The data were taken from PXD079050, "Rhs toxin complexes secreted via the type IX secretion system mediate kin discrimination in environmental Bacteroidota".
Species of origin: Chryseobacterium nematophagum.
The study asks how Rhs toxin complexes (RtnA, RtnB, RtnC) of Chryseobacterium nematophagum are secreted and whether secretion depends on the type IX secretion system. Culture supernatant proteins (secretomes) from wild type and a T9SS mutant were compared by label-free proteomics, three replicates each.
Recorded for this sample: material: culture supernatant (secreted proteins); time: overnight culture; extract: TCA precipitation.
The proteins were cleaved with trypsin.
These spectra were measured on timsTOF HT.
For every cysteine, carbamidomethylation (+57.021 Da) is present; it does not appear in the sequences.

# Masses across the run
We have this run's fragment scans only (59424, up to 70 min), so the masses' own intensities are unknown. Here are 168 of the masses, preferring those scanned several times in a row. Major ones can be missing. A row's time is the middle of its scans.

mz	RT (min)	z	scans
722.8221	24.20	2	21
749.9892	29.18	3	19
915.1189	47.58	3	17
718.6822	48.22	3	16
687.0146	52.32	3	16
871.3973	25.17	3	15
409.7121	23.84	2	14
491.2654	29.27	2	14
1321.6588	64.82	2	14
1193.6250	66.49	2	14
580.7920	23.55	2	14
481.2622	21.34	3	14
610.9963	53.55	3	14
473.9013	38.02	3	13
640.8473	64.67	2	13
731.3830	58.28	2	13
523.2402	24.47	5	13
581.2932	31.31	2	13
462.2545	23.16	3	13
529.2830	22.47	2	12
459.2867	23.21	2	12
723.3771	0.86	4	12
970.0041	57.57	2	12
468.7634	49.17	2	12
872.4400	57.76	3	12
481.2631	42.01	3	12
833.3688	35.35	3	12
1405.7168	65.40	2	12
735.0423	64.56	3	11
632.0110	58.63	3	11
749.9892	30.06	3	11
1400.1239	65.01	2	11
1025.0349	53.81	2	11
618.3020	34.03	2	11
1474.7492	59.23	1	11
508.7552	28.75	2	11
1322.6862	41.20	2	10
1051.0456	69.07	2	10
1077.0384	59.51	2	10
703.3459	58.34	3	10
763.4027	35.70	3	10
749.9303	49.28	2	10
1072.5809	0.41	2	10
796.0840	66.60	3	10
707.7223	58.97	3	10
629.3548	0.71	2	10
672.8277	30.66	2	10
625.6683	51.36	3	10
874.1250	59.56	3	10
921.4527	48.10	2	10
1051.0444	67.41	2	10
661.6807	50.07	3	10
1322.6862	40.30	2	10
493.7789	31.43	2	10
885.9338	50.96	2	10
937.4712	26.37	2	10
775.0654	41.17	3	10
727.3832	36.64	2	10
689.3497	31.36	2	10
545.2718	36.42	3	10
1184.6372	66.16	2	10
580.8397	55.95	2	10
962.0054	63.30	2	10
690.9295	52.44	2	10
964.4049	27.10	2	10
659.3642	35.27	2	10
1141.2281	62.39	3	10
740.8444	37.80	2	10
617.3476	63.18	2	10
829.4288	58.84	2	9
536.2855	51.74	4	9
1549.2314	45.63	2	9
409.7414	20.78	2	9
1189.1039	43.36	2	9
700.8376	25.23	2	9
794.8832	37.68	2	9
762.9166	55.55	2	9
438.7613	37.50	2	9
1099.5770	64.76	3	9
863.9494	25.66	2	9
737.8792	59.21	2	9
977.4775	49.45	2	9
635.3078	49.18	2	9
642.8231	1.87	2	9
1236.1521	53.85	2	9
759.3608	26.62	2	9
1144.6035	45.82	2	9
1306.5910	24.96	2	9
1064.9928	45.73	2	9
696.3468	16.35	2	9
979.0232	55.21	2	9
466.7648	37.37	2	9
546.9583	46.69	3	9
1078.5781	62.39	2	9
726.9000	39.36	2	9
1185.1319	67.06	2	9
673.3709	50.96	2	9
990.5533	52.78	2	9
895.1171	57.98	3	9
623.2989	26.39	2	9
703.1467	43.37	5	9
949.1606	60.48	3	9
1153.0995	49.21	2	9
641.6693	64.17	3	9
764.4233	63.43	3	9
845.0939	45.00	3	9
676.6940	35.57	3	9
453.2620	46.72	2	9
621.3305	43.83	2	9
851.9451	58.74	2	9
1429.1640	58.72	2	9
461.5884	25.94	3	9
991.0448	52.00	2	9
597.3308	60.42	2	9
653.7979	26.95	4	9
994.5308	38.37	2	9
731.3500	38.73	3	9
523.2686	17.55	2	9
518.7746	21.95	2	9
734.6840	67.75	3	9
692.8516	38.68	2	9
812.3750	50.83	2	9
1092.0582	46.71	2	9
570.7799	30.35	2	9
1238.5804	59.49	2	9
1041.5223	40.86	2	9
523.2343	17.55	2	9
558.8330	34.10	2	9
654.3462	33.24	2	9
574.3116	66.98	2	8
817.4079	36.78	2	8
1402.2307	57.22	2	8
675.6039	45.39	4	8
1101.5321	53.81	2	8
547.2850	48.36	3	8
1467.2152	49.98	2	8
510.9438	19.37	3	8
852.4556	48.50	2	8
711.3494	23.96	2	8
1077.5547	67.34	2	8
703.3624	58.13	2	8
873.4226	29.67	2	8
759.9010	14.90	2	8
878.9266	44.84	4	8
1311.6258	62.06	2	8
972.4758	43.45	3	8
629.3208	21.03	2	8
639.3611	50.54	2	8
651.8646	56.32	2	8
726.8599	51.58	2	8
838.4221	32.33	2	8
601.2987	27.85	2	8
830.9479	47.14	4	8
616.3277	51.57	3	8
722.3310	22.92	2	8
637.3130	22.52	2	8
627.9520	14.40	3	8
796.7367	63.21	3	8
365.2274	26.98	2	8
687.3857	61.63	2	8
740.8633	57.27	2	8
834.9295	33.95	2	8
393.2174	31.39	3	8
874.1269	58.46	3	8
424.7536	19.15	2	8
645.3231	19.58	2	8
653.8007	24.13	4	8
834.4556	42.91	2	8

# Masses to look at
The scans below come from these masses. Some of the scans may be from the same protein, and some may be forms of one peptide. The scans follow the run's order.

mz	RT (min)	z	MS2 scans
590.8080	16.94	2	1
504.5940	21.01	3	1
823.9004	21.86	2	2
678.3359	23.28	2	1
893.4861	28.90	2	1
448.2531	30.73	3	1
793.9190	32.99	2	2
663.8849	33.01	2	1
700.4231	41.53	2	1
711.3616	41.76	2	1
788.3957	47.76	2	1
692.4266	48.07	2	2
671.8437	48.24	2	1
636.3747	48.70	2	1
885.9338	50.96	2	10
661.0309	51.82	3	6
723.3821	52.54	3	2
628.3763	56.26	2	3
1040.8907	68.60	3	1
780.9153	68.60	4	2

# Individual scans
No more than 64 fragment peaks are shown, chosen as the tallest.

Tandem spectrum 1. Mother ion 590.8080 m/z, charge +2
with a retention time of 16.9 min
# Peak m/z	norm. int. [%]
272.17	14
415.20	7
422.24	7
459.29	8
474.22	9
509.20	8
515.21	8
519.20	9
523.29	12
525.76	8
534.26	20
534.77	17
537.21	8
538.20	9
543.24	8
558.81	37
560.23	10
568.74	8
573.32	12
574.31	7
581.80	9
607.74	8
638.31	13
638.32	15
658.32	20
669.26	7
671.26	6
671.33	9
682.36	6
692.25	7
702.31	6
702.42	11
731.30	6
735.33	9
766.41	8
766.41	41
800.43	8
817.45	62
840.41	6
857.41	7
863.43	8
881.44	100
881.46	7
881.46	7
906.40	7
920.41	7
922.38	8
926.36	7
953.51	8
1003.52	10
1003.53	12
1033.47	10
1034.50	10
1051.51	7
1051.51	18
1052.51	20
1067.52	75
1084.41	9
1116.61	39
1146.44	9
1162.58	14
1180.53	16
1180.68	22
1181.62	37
Assignment: LWDKDTM[Oxidation]KK, probability 0.99
From: Phosphoribosylaminoimidazole-succinocarboxamide synthase (purC, A0A3M7TIC6)
Marked peaks:
mz,ion
272.17,a2
415.20,b3
422.24,y3
459.29,y4-CH4SO
523.29,y4
534.26,y8 2+
558.81,parent-CH4SO 2+
581.80,parent-H2O 2+
638.32,y5
658.32,b5
766.41,y6
817.45,y7-CH4SO
863.43,y7-H2O
881.44,y7
906.40,b7
1003.52,y8-CH4SO
1034.50,b8
1067.52,y8

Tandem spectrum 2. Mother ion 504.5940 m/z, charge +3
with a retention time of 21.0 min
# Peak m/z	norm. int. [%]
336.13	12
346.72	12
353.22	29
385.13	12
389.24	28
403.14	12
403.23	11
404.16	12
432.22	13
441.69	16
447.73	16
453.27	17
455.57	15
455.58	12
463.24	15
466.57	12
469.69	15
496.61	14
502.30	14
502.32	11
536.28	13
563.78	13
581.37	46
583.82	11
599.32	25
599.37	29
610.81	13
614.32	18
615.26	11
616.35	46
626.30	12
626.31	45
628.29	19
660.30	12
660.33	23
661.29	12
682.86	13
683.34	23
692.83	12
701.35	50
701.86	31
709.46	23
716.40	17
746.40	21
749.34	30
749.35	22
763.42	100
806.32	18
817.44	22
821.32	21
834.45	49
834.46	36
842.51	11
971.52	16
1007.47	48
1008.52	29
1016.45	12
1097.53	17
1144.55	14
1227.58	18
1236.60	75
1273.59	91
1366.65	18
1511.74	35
Assignment: FKDDATAFNAQKR, probability 0.99
From: Phosphoribosylaminoimidazole-succinocarboxamide synthase (purC, A0A3M7TIC6)
Marked peaks:
mz,ion
455.57,y12 3+
502.30,y4
599.32,y5-NH3
616.35,y5
660.30,b6-H2O
660.33,b12-H2O 2+
661.29,b6-NH3
682.86,y12 2+
746.40,y6-NH3
749.34,b7
763.42,y6
817.44,y7-NH3
834.46,y7
1236.60,y11

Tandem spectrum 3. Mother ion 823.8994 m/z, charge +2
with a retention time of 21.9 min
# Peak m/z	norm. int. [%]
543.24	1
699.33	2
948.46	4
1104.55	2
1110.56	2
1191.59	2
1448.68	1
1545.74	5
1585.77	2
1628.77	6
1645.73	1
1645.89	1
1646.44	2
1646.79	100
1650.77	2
Assignment: TPEQSGVSNEETLQK, probability 0.90
From: Deoxyribose-phosphate aldolase (deoC, A0A3M7L5D9)
Marked peaks:
mz,ion
543.24,b5
699.33,b7
948.46,y8
1104.55,y10
1191.59,y11
1448.68,y13
1545.74,y14
1646.79,parent

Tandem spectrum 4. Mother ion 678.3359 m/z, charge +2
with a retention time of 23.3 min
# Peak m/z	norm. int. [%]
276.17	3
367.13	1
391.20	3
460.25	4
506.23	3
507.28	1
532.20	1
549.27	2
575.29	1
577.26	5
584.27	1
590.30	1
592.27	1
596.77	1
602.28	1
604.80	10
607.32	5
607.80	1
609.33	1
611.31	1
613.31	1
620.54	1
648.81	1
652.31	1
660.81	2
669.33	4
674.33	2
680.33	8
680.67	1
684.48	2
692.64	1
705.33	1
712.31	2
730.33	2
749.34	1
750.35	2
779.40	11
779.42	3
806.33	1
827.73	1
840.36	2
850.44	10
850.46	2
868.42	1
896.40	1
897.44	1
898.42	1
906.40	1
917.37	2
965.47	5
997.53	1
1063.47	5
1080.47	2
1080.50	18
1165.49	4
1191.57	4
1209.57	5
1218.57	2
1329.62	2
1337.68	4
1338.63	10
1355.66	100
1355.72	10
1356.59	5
Compared with scan 2, this peptide measures about 156.10 Da lighter. Shared peaks include scan 2's b7. Moved by the same mass, divided by the ion's charge: scan 2's y5 to 460.25 (y4 here), y6 to 607.32 (y5 here), y11 to 1080.50 (y10 here), y12 2+ to 604.80 (y11 2+ here).
Assignment: FKDDATAFNAQK, probability 0.99
From: Phosphoribosylaminoimidazole-succinocarboxamide synthase (purC, A0A3M7TIC6)
Marked peaks:
mz,ion
276.17,b2
391.20,b3
460.25,y4
506.23,b4
549.27,a5
577.26,b5
590.30,y5-NH3
596.77,b11-NH3 2+
604.80,y11 2+
607.32,y5
669.33,parent-H2O 2+
749.34,b7
779.40,y7
850.44,y8
868.42,a8
896.40,b8
965.47,y9
1063.47,b10-H2O
1080.50,y10
1191.57,y11-NH3
1209.57,b11
1355.66,parent

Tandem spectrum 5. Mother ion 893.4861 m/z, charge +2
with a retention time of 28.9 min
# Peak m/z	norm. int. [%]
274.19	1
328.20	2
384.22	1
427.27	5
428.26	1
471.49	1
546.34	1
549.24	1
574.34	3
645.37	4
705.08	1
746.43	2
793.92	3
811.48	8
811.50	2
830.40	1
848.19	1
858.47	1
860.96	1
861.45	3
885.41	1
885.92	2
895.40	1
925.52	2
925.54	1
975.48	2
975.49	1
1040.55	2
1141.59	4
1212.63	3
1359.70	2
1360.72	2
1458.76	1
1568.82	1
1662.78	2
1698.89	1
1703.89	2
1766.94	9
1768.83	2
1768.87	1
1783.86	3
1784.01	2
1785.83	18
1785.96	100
Assignment: AKQVFATDNPNQVVVR, probability 0.99
From: Phosphoribosylaminoimidazole-succinocarboxamide synthase (purC, A0A3M7TIC6)
Marked peaks:
mz,ion
274.19,y2
328.20,b3
427.27,b4
546.34,a5
574.34,b5
645.37,b6
746.43,b7
793.92,y14 2+
811.48,y7
861.45,b8
925.52,y8
975.49,b9
1040.55,y9
1141.59,y10
1212.63,y11
1359.70,y12
1458.76,y13
1568.82,y14-H2O
1785.96,parent

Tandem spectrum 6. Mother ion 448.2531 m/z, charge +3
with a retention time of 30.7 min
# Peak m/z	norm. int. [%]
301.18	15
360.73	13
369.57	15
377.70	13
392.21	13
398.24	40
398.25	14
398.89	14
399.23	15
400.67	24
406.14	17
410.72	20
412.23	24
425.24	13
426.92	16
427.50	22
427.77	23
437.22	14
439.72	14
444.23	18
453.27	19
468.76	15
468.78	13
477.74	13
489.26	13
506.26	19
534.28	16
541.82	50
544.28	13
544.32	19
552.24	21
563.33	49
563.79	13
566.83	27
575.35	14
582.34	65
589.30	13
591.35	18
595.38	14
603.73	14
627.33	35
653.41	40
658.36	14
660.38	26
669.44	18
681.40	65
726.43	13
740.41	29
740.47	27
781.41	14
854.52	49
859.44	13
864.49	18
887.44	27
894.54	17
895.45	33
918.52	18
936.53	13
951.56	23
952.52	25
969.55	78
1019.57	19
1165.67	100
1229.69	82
Assignment: IM[Oxidation]LDNAGRLPVK, probability 0.98
From: Deoxyribose-phosphate aldolase (deoC, A0A3M7L5D9)
Marked peaks:
mz,ion
425.24,b4-CH4SO
426.92,parent-CH4SO 3+
427.77,y8 2+
444.23,b8 2+
541.82,y10 2+
669.44,y6
740.47,y7
854.52,y8
859.44,a8
887.44,b8
936.53,b9-CH4SO
952.52,y9-NH3
969.55,y9
1165.67,y11-CH4SO
1229.69,y11

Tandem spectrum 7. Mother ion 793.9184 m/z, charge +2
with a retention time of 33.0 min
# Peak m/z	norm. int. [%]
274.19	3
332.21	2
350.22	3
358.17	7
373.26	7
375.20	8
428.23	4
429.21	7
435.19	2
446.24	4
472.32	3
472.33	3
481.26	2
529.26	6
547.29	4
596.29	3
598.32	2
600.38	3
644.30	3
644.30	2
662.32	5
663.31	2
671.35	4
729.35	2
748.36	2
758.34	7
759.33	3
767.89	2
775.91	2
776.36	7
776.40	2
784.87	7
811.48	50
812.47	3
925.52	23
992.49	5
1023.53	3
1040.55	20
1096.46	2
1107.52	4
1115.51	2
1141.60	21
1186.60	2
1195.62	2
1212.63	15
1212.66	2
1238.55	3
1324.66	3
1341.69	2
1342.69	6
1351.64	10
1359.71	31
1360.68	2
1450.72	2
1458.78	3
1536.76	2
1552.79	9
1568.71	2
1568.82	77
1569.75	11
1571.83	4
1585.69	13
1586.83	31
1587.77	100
Compared with scan 5, this peptide measures about 199.14 Da lighter. The peaks in common include scan 5's y2, y7, y8, y9, y10, y11, y12 and y13. Shifted by that mass: scan 5's b5 to 375.20 (b3 here), b6 to 446.24 (b4 here), b7 to 547.29 (b5 here), b8 to 662.32 (b6 here), b9 to 776.36 (b7 here).
Assignment: QVFATDNPNQVVVR, probability 0.99
From: Phosphoribosylaminoimidazole-succinocarboxamide synthase (purC, A0A3M7TIC6)
Marked peaks:
mz,ion
274.19,y2
358.17,b3-NH3
373.26,y3
375.20,b3
428.23,b4-H2O
429.21,b4-NH3
435.19,int FATD
446.24,b4
472.32,y4
547.29,b5
600.38,y5
644.30,b6-H2O
662.32,b6
671.35,y12-H2O 2+
748.36,a7
758.34,b7-H2O
759.33,b7-NH3
776.36,b7
811.48,y7
925.52,y8
1023.53,y9-NH3
1040.55,y9
1115.51,b10
1141.60,y10
1212.63,y11
1341.69,y12-H2O
1342.69,y12-NH3
1359.71,y12
1458.78,y13
1586.83,parent
Another precursor seems to contribute: HVIMDGNNLGFTGGR (2+, m/z 794.39): b3 350.22, b4 481.26, b5 596.29, y10 992.49, y11 1107.52, y13 1351.64, y14 1450.72

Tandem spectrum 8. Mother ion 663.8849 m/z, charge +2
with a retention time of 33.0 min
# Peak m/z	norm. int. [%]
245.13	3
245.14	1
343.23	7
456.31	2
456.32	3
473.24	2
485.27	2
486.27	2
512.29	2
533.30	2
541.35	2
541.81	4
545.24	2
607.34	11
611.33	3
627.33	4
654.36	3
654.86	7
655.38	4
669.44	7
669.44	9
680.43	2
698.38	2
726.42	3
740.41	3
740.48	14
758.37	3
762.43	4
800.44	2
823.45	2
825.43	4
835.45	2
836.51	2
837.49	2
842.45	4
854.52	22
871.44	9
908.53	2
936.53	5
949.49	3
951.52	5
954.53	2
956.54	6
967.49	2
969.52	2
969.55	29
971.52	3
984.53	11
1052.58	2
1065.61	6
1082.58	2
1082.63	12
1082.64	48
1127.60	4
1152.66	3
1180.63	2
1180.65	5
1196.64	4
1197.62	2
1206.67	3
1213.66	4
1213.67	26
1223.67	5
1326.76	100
Against scan 6, this peptide measures about 15.98 Da lighter. The peaks in common include scan 6's y6, y7, y8, y9 and y10 2+. Shifted by that mass: that scan's b8 to 871.44.
Assignment: IMLDNAGRLPVK, probability 0.99
From: Deoxyribose-phosphate aldolase (deoC, A0A3M7L5D9)
Marked peaks:
mz,ion
245.13,b2
343.23,y3
456.32,y4
473.24,b4
485.27,y9 2+
533.30,y10-NH3 2+
541.81,y10 2+
607.34,y11 2+
655.38,parent-NH3 2+
669.44,y6
740.48,y7
837.49,y8-NH3
854.52,y8
871.44,b8
956.54,a9
967.49,b9-NH3
969.55,y9
984.53,b9
1065.61,y10-NH3
1082.64,y10
1152.66,a11
1180.65,b11
1196.64,y11-NH3
1213.67,y11
1326.76,parent

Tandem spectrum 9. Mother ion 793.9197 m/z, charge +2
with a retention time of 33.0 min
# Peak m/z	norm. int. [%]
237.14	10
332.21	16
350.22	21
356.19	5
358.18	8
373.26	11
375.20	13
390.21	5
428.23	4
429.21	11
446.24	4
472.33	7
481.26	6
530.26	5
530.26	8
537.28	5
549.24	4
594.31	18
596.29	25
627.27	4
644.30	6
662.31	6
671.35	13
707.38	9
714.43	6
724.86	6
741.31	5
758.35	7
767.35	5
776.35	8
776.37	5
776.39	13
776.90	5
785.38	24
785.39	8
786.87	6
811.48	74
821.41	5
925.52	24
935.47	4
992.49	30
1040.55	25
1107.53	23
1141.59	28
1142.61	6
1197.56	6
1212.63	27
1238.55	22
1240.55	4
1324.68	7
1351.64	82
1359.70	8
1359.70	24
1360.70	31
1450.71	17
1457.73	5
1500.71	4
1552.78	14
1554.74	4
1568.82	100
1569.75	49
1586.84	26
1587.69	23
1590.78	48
Same precursor as scan 7 and at about the same time. Recurring here: that scan's y3, y4, y7, y8, y9, y10, y11 and y12.
Assignment: QVFATDNPNQVVVR, probability 0.99
From: Phosphoribosylaminoimidazole-succinocarboxamide synthase (purC, A0A3M7TIC6)
Marked peaks:
mz,ion
358.18,b3-NH3
373.26,y3
375.20,b3
428.23,b4-H2O
429.21,b4-NH3
446.24,b4
472.33,y4
530.26,b5-NH3
644.30,b6-H2O
662.31,b6
671.35,y12-H2O 2+
714.43,y6
758.35,b7-H2O
776.35,b7
811.48,y7
925.52,y8
1040.55,y9
1141.59,y10
1197.56,b11-NH3
1212.63,y11
1359.70,y12
1360.70,y12 isotope
Another precursor seems to contribute: HVIMDGNNLGFTGGR (2+, m/z 794.39): b2 237.14, b3 350.22, y4 390.21, b4 481.26, y5 537.28, b5 596.29, y7 707.38, b7 767.35, y9 935.47, y10 992.49, y12 1238.55, y13 1351.64, y14 1450.71

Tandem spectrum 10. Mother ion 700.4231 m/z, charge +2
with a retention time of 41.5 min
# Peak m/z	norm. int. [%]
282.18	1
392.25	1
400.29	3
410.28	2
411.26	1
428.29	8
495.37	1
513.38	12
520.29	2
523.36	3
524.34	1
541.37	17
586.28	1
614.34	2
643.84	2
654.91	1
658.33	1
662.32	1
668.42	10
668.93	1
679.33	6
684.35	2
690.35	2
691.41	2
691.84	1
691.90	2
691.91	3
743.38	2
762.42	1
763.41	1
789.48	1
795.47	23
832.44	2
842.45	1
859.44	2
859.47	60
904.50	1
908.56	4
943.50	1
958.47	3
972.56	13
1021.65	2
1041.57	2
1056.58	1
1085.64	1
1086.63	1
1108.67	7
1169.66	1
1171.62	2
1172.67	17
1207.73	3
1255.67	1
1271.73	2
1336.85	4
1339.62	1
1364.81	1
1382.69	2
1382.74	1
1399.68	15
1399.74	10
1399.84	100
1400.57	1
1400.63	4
Assignment: KVSIIPLEM[Oxidation]VVR, probability 0.99
From: Phosphoribosylaminoimidazole-succinocarboxamide synthase (purC, A0A3M7TIC6)
Marked peaks:
mz,ion
400.29,a4
410.28,b4-H2O
411.26,b4-NH3
428.29,b4
513.38,a5
523.36,b5-H2O
541.37,b5
668.42,parent-CH4SO 2+
691.41,parent-H2O 2+
691.91,parent-NH3 2+
762.42,y6
795.47,y7-CH4SO
842.45,y7-NH3
859.47,y7
908.56,y8-CH4SO
972.56,y8
1021.65,y9-CH4SO
1085.64,y9
1108.67,y10-CH4SO
1172.67,y10
1399.84,parent

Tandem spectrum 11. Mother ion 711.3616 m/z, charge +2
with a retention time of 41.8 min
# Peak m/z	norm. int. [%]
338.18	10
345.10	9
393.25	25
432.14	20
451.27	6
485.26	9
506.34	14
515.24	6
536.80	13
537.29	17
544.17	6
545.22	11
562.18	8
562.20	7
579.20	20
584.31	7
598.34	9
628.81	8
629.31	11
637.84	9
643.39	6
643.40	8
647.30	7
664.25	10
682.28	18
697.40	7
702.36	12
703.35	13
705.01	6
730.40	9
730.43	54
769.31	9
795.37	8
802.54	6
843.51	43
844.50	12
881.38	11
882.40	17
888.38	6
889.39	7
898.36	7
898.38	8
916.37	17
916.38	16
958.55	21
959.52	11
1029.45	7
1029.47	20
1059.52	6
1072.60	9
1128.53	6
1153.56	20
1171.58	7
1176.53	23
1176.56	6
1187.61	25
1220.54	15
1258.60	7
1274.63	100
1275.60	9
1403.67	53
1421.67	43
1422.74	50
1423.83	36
Assignment: FSDNDLSHIFVK, probability 0.99
From: Deoxyribose-phosphate aldolase (deoC, A0A3M7L5D9)
Marked peaks:
mz,ion
338.18,int LSH
345.10,int DND
393.25,y3
432.14,int SDND
451.27,int LSHI
506.34,y4
515.24,b9 2+
536.80,y9 2+
562.18,b5-NH3
579.20,b5
628.81,y11-H2O 2+
629.31,b11-H2O 2+
643.39,y5
702.36,parent-H2O 2+
730.43,y6
843.51,y7
888.38,a8
889.39,a8 isotope
898.38,b8-H2O
916.38,b8
958.55,y8
1029.47,b9
1072.60,y9
1176.53,b10
1187.61,y10
1274.63,y11
1275.60,b11

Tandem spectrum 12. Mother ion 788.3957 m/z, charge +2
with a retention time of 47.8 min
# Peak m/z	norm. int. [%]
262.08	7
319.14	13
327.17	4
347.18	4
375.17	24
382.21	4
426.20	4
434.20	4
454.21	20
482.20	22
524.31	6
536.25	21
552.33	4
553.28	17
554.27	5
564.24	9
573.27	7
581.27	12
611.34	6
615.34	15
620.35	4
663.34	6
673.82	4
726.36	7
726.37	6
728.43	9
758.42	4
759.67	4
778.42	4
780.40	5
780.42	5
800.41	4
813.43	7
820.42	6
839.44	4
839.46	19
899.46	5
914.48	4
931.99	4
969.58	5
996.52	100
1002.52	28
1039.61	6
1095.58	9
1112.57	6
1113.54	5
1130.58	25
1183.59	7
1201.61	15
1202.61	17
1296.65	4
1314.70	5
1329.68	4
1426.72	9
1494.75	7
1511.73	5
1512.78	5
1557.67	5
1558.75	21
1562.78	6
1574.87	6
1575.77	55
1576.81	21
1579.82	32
Assignment: M[Oxidation]NIAQYLDSTYLK, probability 0.99
From: Deoxyribose-phosphate aldolase (deoC, A0A3M7L5D9)
Marked peaks:
mz,ion
262.08,b2
347.18,a3
375.17,b3
382.21,b4-CH4SO
524.31,y4
611.34,y5
726.37,y6
839.46,y7
1002.52,y8
1112.57,y9-H2O
1113.54,y9-NH3
1130.58,y9
1183.59,y10-H2O
1201.61,y10
1202.61,y10 isotope
1314.70,y11
1575.77,parent

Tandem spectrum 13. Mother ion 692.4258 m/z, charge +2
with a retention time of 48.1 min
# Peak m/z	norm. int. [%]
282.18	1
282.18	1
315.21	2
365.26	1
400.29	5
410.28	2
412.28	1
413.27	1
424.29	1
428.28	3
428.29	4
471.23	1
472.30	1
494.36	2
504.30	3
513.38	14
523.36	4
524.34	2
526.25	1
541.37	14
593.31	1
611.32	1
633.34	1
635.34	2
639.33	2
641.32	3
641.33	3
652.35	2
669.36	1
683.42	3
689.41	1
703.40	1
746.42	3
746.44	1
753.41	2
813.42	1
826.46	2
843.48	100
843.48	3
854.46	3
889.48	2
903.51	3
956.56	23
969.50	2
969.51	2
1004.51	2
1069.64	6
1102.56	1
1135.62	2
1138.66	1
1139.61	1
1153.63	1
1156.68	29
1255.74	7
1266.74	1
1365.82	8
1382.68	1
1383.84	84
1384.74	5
Relative to scan 10, the neutral mass is about 15.99 Da lighter. Recurring here: that scan's b4 and b5. Shifted by that mass: that scan's y6 to 746.42, y7 to 843.48, y8 to 956.56, y9 to 1069.64, y10 to 1156.68.
Assignment: KVSIIPLEMVVR, probability 0.99
From: Phosphoribosylaminoimidazole-succinocarboxamide synthase (purC, A0A3M7TIC6)
Marked peaks:
mz,ion
315.21,b3
400.29,a4
410.28,b4-H2O
413.27,int VSII
428.29,b4
471.23,int PLEM
504.30,y4
513.38,a5
523.36,b5-H2O
524.34,b5-NH3
541.37,b5
633.34,y5
683.42,parent-H2O 2+
746.42,y6
826.46,y7-NH3
843.48,y7
956.56,y8
1069.64,y9
1138.66,y10-H2O
1156.68,y10
1255.74,y11
1383.84,parent

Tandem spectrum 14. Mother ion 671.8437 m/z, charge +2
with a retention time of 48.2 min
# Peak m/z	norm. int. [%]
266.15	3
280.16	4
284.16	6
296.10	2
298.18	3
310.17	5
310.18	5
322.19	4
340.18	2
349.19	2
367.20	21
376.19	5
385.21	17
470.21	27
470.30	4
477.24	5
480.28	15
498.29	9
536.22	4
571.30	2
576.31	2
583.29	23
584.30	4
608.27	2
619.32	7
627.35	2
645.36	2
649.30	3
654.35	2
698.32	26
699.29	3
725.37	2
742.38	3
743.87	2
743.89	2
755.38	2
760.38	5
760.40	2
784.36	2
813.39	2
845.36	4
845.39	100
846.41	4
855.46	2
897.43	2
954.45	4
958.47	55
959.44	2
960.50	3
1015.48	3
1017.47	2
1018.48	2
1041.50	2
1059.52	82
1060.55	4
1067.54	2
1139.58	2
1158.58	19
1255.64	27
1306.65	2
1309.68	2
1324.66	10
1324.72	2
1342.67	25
Assignment: SPVTIFDICYK, probability 0.99
From: Phosphoribosylaminoimidazole-succinocarboxamide synthase (purC, A0A3M7TIC6)
Marked peaks:
mz,ion
266.15,b3-H2O
280.16,int PVT-H2O
284.16,b3
298.18,int PVT
310.18,y2
367.20,b4-H2O
376.19,int IFD
385.21,b4
470.21,y3
470.30,a5
477.24,int TIFD
480.28,b5-H2O
498.29,b5
536.22,int FDIC
583.29,y4
619.32,y10-H2O 2+
627.35,b6-H2O
645.36,b6
698.32,y5
742.38,b7-H2O
760.38,b7
845.39,y6
855.46,b8-H2O
958.47,y7
1015.48,b9-H2O
1041.50,y8-H2O
1059.52,y8
1158.58,y9
1255.64,y10
1342.67,parent

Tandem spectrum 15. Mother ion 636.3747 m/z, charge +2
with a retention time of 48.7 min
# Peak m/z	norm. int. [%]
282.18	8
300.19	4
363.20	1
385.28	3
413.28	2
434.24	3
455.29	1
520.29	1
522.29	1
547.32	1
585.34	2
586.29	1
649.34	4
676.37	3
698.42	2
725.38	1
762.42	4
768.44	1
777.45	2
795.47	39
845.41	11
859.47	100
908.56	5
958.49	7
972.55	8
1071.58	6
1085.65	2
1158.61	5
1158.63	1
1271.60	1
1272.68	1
Relative to scan 10, this peptide measures about 128.10 Da lighter. Recurring here: that scan's y6, y7, y8 and y9. Shifted by that mass: scan 10's b4 to 300.19 (b3 here), b5 to 413.28 (b4 here).
Assignment: VSIIPLEM[Oxidation]VVR, probability 0.99
From: Phosphoribosylaminoimidazole-succinocarboxamide synthase (purC, A0A3M7TIC6)
Marked peaks:
mz,ion
282.18,b3-H2O
300.19,b3
385.28,a4
413.28,b4
520.29,y4
585.34,y5-CH4SO
586.29,int PLEM[Oxidation]V
649.34,y5
698.42,y6-CH4SO
762.42,y6
795.47,y7-CH4SO
859.47,y7
908.56,y8-CH4SO
972.55,y8
1085.65,y9

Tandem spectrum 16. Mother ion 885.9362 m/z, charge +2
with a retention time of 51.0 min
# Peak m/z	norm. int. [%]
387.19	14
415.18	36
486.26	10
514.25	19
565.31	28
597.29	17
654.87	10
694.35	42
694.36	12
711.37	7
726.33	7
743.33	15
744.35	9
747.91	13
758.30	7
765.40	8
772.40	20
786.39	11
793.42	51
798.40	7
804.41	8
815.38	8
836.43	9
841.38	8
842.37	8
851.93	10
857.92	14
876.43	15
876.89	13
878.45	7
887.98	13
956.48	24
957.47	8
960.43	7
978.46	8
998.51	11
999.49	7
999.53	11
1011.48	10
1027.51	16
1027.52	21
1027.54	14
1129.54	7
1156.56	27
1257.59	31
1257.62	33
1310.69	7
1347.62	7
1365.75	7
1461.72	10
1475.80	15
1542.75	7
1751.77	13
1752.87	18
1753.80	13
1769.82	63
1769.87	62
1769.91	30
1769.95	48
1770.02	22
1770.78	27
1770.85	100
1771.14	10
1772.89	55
Assignment: DLGEVTEAYVEIYNR, probability 0.99
From: Phosphoribosylaminoimidazole-succinocarboxamide synthase (purC, A0A3M7TIC6)
Marked peaks:
mz,ion
387.19,a4
415.18,b4
486.26,a5
514.25,b5
565.31,y4
597.29,b6-H2O
694.35,y5
726.33,b7-H2O
744.35,b7
793.42,y6
815.38,b8
956.48,y7
960.43,b9-H2O
978.46,b9
1027.52,y8
1156.56,y9
1257.62,y10
1542.75,y13
1770.85,parent

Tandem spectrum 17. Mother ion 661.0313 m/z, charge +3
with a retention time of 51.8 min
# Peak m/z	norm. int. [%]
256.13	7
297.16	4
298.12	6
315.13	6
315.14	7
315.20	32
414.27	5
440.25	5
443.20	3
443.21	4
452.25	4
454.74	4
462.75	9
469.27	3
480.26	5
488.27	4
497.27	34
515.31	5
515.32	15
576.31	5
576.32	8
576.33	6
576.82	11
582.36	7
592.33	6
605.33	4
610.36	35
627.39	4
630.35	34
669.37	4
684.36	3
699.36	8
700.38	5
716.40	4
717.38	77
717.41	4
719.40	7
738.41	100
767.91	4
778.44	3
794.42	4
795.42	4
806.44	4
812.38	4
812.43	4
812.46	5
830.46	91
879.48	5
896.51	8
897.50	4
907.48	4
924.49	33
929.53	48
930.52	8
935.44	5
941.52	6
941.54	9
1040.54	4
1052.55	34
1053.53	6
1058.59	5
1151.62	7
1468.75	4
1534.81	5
Assignment: SPAQILQWQVLSN[Deamidated]TVPAK, probability 0.98
From: Kappa-casein (CSN3, P02668, Bos taurus), a common contaminant
Marked peaks:
mz,ion
315.14,int QW
315.20,y3
414.27,y4
443.20,int QWQ
497.27,b5
515.32,y5
610.36,b6
630.35,y6
699.36,y7-H2O
717.38,y7
738.41,b7
812.46,y8-H2O
830.46,y8
924.49,b8
929.53,y9
1052.55,b9
1151.62,b10

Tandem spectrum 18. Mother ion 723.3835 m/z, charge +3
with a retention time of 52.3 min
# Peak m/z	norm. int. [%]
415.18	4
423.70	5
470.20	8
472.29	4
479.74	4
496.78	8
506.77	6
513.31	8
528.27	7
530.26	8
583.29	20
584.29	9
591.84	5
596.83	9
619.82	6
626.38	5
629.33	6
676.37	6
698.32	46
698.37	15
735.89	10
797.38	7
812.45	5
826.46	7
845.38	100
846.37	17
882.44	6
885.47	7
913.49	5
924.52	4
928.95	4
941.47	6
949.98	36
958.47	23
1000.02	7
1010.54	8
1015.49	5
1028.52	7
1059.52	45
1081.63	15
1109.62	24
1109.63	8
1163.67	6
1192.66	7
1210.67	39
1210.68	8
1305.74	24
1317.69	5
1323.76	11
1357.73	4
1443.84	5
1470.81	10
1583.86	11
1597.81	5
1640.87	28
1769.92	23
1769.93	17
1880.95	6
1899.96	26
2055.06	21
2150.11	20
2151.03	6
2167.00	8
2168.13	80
Relative to scan 14, this peptide measures about 825.46 Da heavier. Shared peaks include scan 14's y3, y4, y5, y6, y7 and y8. Shifted by that mass: that scan's b3 to 1109.62 (b11 here), b4 to 1210.67 (b12 here), b5 to 1323.76 (b13 here), b6 to 1470.81 (b14 here).
Assignment: LGVEEGIKSPVTIFDICYK, probability 0.99
From: Phosphoribosylaminoimidazole-succinocarboxamide synthase (purC, A0A3M7TIC6)
Marked peaks:
mz,ion
470.20,y3
479.74,y7 2+
496.78,b10-H2O 2+
528.27,b5
530.26,y8 2+
583.29,y4
596.83,b12-H2O 2+
619.82,y10-NH3 2+
698.32,y5
698.37,b7
735.89,y12 2+
826.46,b8
845.38,y6
885.47,y15 2+
913.49,b9
941.47,y16-NH3 2+
949.98,y16 2+
958.47,y7
1010.54,b10
1059.52,y8
1081.63,a11
1109.62,b11
1192.66,b12-H2O
1210.67,b12
1305.74,b13-H2O
1323.76,b13
1470.81,b14
1583.86,y13
1640.87,y14
1769.92,y15
1880.95,y16-H2O
2055.06,y18
2168.13,parent

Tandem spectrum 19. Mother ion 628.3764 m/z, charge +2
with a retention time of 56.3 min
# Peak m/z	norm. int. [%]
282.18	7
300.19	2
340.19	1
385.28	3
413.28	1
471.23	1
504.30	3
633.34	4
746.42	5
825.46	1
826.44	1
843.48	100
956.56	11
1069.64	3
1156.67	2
Against scan 15, the neutral mass is about 16.00 Da lighter. Recurring here: scan 15's b3 and b4. Moved by the same mass: scan 15's y4 to 504.30, y5 to 633.34, y6 to 746.42, y7 to 843.48, y8 to 956.56.
Assignment: VSIIPLEMVVR, probability 0.99
From: Phosphoribosylaminoimidazole-succinocarboxamide synthase (purC, A0A3M7TIC6)
Marked peaks:
mz,ion
282.18,b3-H2O
300.19,b3
340.19,int PLE
385.28,a4
413.28,b4
471.23,int PLEM
504.30,y4
633.34,y5
746.42,y6
825.46,y7-H2O
826.44,y7-NH3
843.48,y7
956.56,y8
1069.64,y9
1156.67,y10

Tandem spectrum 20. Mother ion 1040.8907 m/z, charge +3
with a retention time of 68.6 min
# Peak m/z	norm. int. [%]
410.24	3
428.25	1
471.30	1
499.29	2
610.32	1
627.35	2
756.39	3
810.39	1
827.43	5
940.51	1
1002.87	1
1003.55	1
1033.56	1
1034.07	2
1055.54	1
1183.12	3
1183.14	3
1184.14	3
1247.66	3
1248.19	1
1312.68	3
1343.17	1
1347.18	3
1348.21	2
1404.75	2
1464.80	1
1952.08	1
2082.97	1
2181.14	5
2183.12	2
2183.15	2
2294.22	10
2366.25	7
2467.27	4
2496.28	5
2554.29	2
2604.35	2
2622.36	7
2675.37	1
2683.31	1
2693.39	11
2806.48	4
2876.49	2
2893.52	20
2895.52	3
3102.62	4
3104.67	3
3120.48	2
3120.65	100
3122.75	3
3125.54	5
Assignment: NISLAQEAIDNGIFAVMIRPDYVSDIKK, probability 0.90
From: Deoxyribose-phosphate aldolase (deoC, A0A3M7L5D9)
Marked peaks:
mz,ion
410.24,b4-H2O
428.25,b4
471.30,a5
499.29,b5
610.32,b6-NH3
627.35,b6
756.39,b7
810.39,b8-NH3
827.43,b8
940.51,b9
1002.87,y27 3+
1033.56,y18 2+
1034.07,y18 2+ isotope
1055.54,b10
1183.14,y21 2+
1247.66,y22 2+
1464.80,y12
1952.08,y17
2181.14,y19
2294.22,y20
2604.35,y23-H2O
2622.36,y23
2675.37,y24-H2O
2693.39,y24
2806.48,y25
2876.49,y26-NH3
2893.52,y26
3120.65,parent

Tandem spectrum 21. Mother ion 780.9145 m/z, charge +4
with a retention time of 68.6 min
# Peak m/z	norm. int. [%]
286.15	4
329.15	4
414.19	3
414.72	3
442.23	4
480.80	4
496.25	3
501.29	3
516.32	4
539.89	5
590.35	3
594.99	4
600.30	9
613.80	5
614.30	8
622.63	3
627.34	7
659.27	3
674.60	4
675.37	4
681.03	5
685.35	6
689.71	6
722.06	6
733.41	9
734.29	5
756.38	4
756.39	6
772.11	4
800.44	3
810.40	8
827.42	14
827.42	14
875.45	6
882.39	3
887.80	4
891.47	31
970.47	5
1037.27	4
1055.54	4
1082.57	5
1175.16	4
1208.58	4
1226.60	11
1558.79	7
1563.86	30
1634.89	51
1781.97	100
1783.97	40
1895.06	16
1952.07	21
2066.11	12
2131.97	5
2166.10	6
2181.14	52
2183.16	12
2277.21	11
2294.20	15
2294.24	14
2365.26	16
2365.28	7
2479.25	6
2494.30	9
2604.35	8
The same neutral mass as scan 20, at another charge and at about the same time. The peaks in common include scan 20's b6, b7, b8, b10, y17, y19 and y20.
Assignment: NISLAQEAIDNGIFAVMIRPDYVSDIKK, probability 0.90
From: Deoxyribose-phosphate aldolase (deoC, A0A3M7L5D9)
Marked peaks:
mz,ion
442.23,int LAQE
590.35,y5
627.34,b6
756.39,b7
810.40,b8-NH3
827.42,b8
891.47,y15 2+
1055.54,b10
1082.57,y19-NH3 2+
1208.58,b12-H2O
1226.60,b12
1563.86,y13
1634.89,y14
1781.97,y15
1895.06,y16
1952.07,y17
2066.11,y18
2181.14,y19
2277.21,y20-NH3
2294.24,y20
2365.26,y21
2494.30,y22
2604.35,y23-H2O

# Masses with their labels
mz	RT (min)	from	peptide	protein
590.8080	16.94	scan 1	LWDKDTM[Oxidation]KK	purC
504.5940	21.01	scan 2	FKDDATAFNAQKR	purC
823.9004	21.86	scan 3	TPEQSGVSNEETLQK	deoC
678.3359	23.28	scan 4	FKDDATAFNAQK	purC
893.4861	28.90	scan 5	AKQVFATDNPNQVVVR	purC
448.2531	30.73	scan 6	IM[Oxidation]LDNAGRLPVK	deoC
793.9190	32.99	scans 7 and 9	QVFATDNPNQVVVR	purC
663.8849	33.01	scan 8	IMLDNAGRLPVK	deoC
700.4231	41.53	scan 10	KVSIIPLEM[Oxidation]VVR	purC
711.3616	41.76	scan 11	FSDNDLSHIFVK	deoC
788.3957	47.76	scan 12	M[Oxidation]NIAQYLDSTYLK	deoC
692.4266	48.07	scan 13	KVSIIPLEMVVR	purC
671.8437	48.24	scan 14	SPVTIFDICYK	purC
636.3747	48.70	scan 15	VSIIPLEM[Oxidation]VVR	purC
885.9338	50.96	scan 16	DLGEVTEAYVEIYNR	purC
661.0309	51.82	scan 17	SPAQILQWQVLSN[Deamidated]TVPAK	CSN3 of Bos taurus, a contaminant
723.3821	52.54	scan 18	LGVEEGIKSPVTIFDICYK	purC
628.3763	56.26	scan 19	VSIIPLEMVVR	purC
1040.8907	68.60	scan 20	NISLAQEAIDNGIFAVMIRPDYVSDIKK	deoC
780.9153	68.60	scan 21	NISLAQEAIDNGIFAVMIRPDYVSDIKK	deoC

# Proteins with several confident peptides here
- Scans 1, 2, 4, 5, 7, 9, 10, 13, 14, 15, 16, 18 and 19: 10 peptides of Phosphoribosylaminoimidazole-succinocarboxamide synthase (purC, A0A3M7TIC6). These scans cover residues 12-40, 83-94, 105-123, 201-209 and 218-232 of its 239 residues.
- Scans 3, 6, 8, 11, 12, 20 and 21: 5 peptides of Deoxyribose-phosphate aldolase (deoC, A0A3M7L5D9). These scans cover residues 1-56, 162-173 and 196-207 of its 247 residues.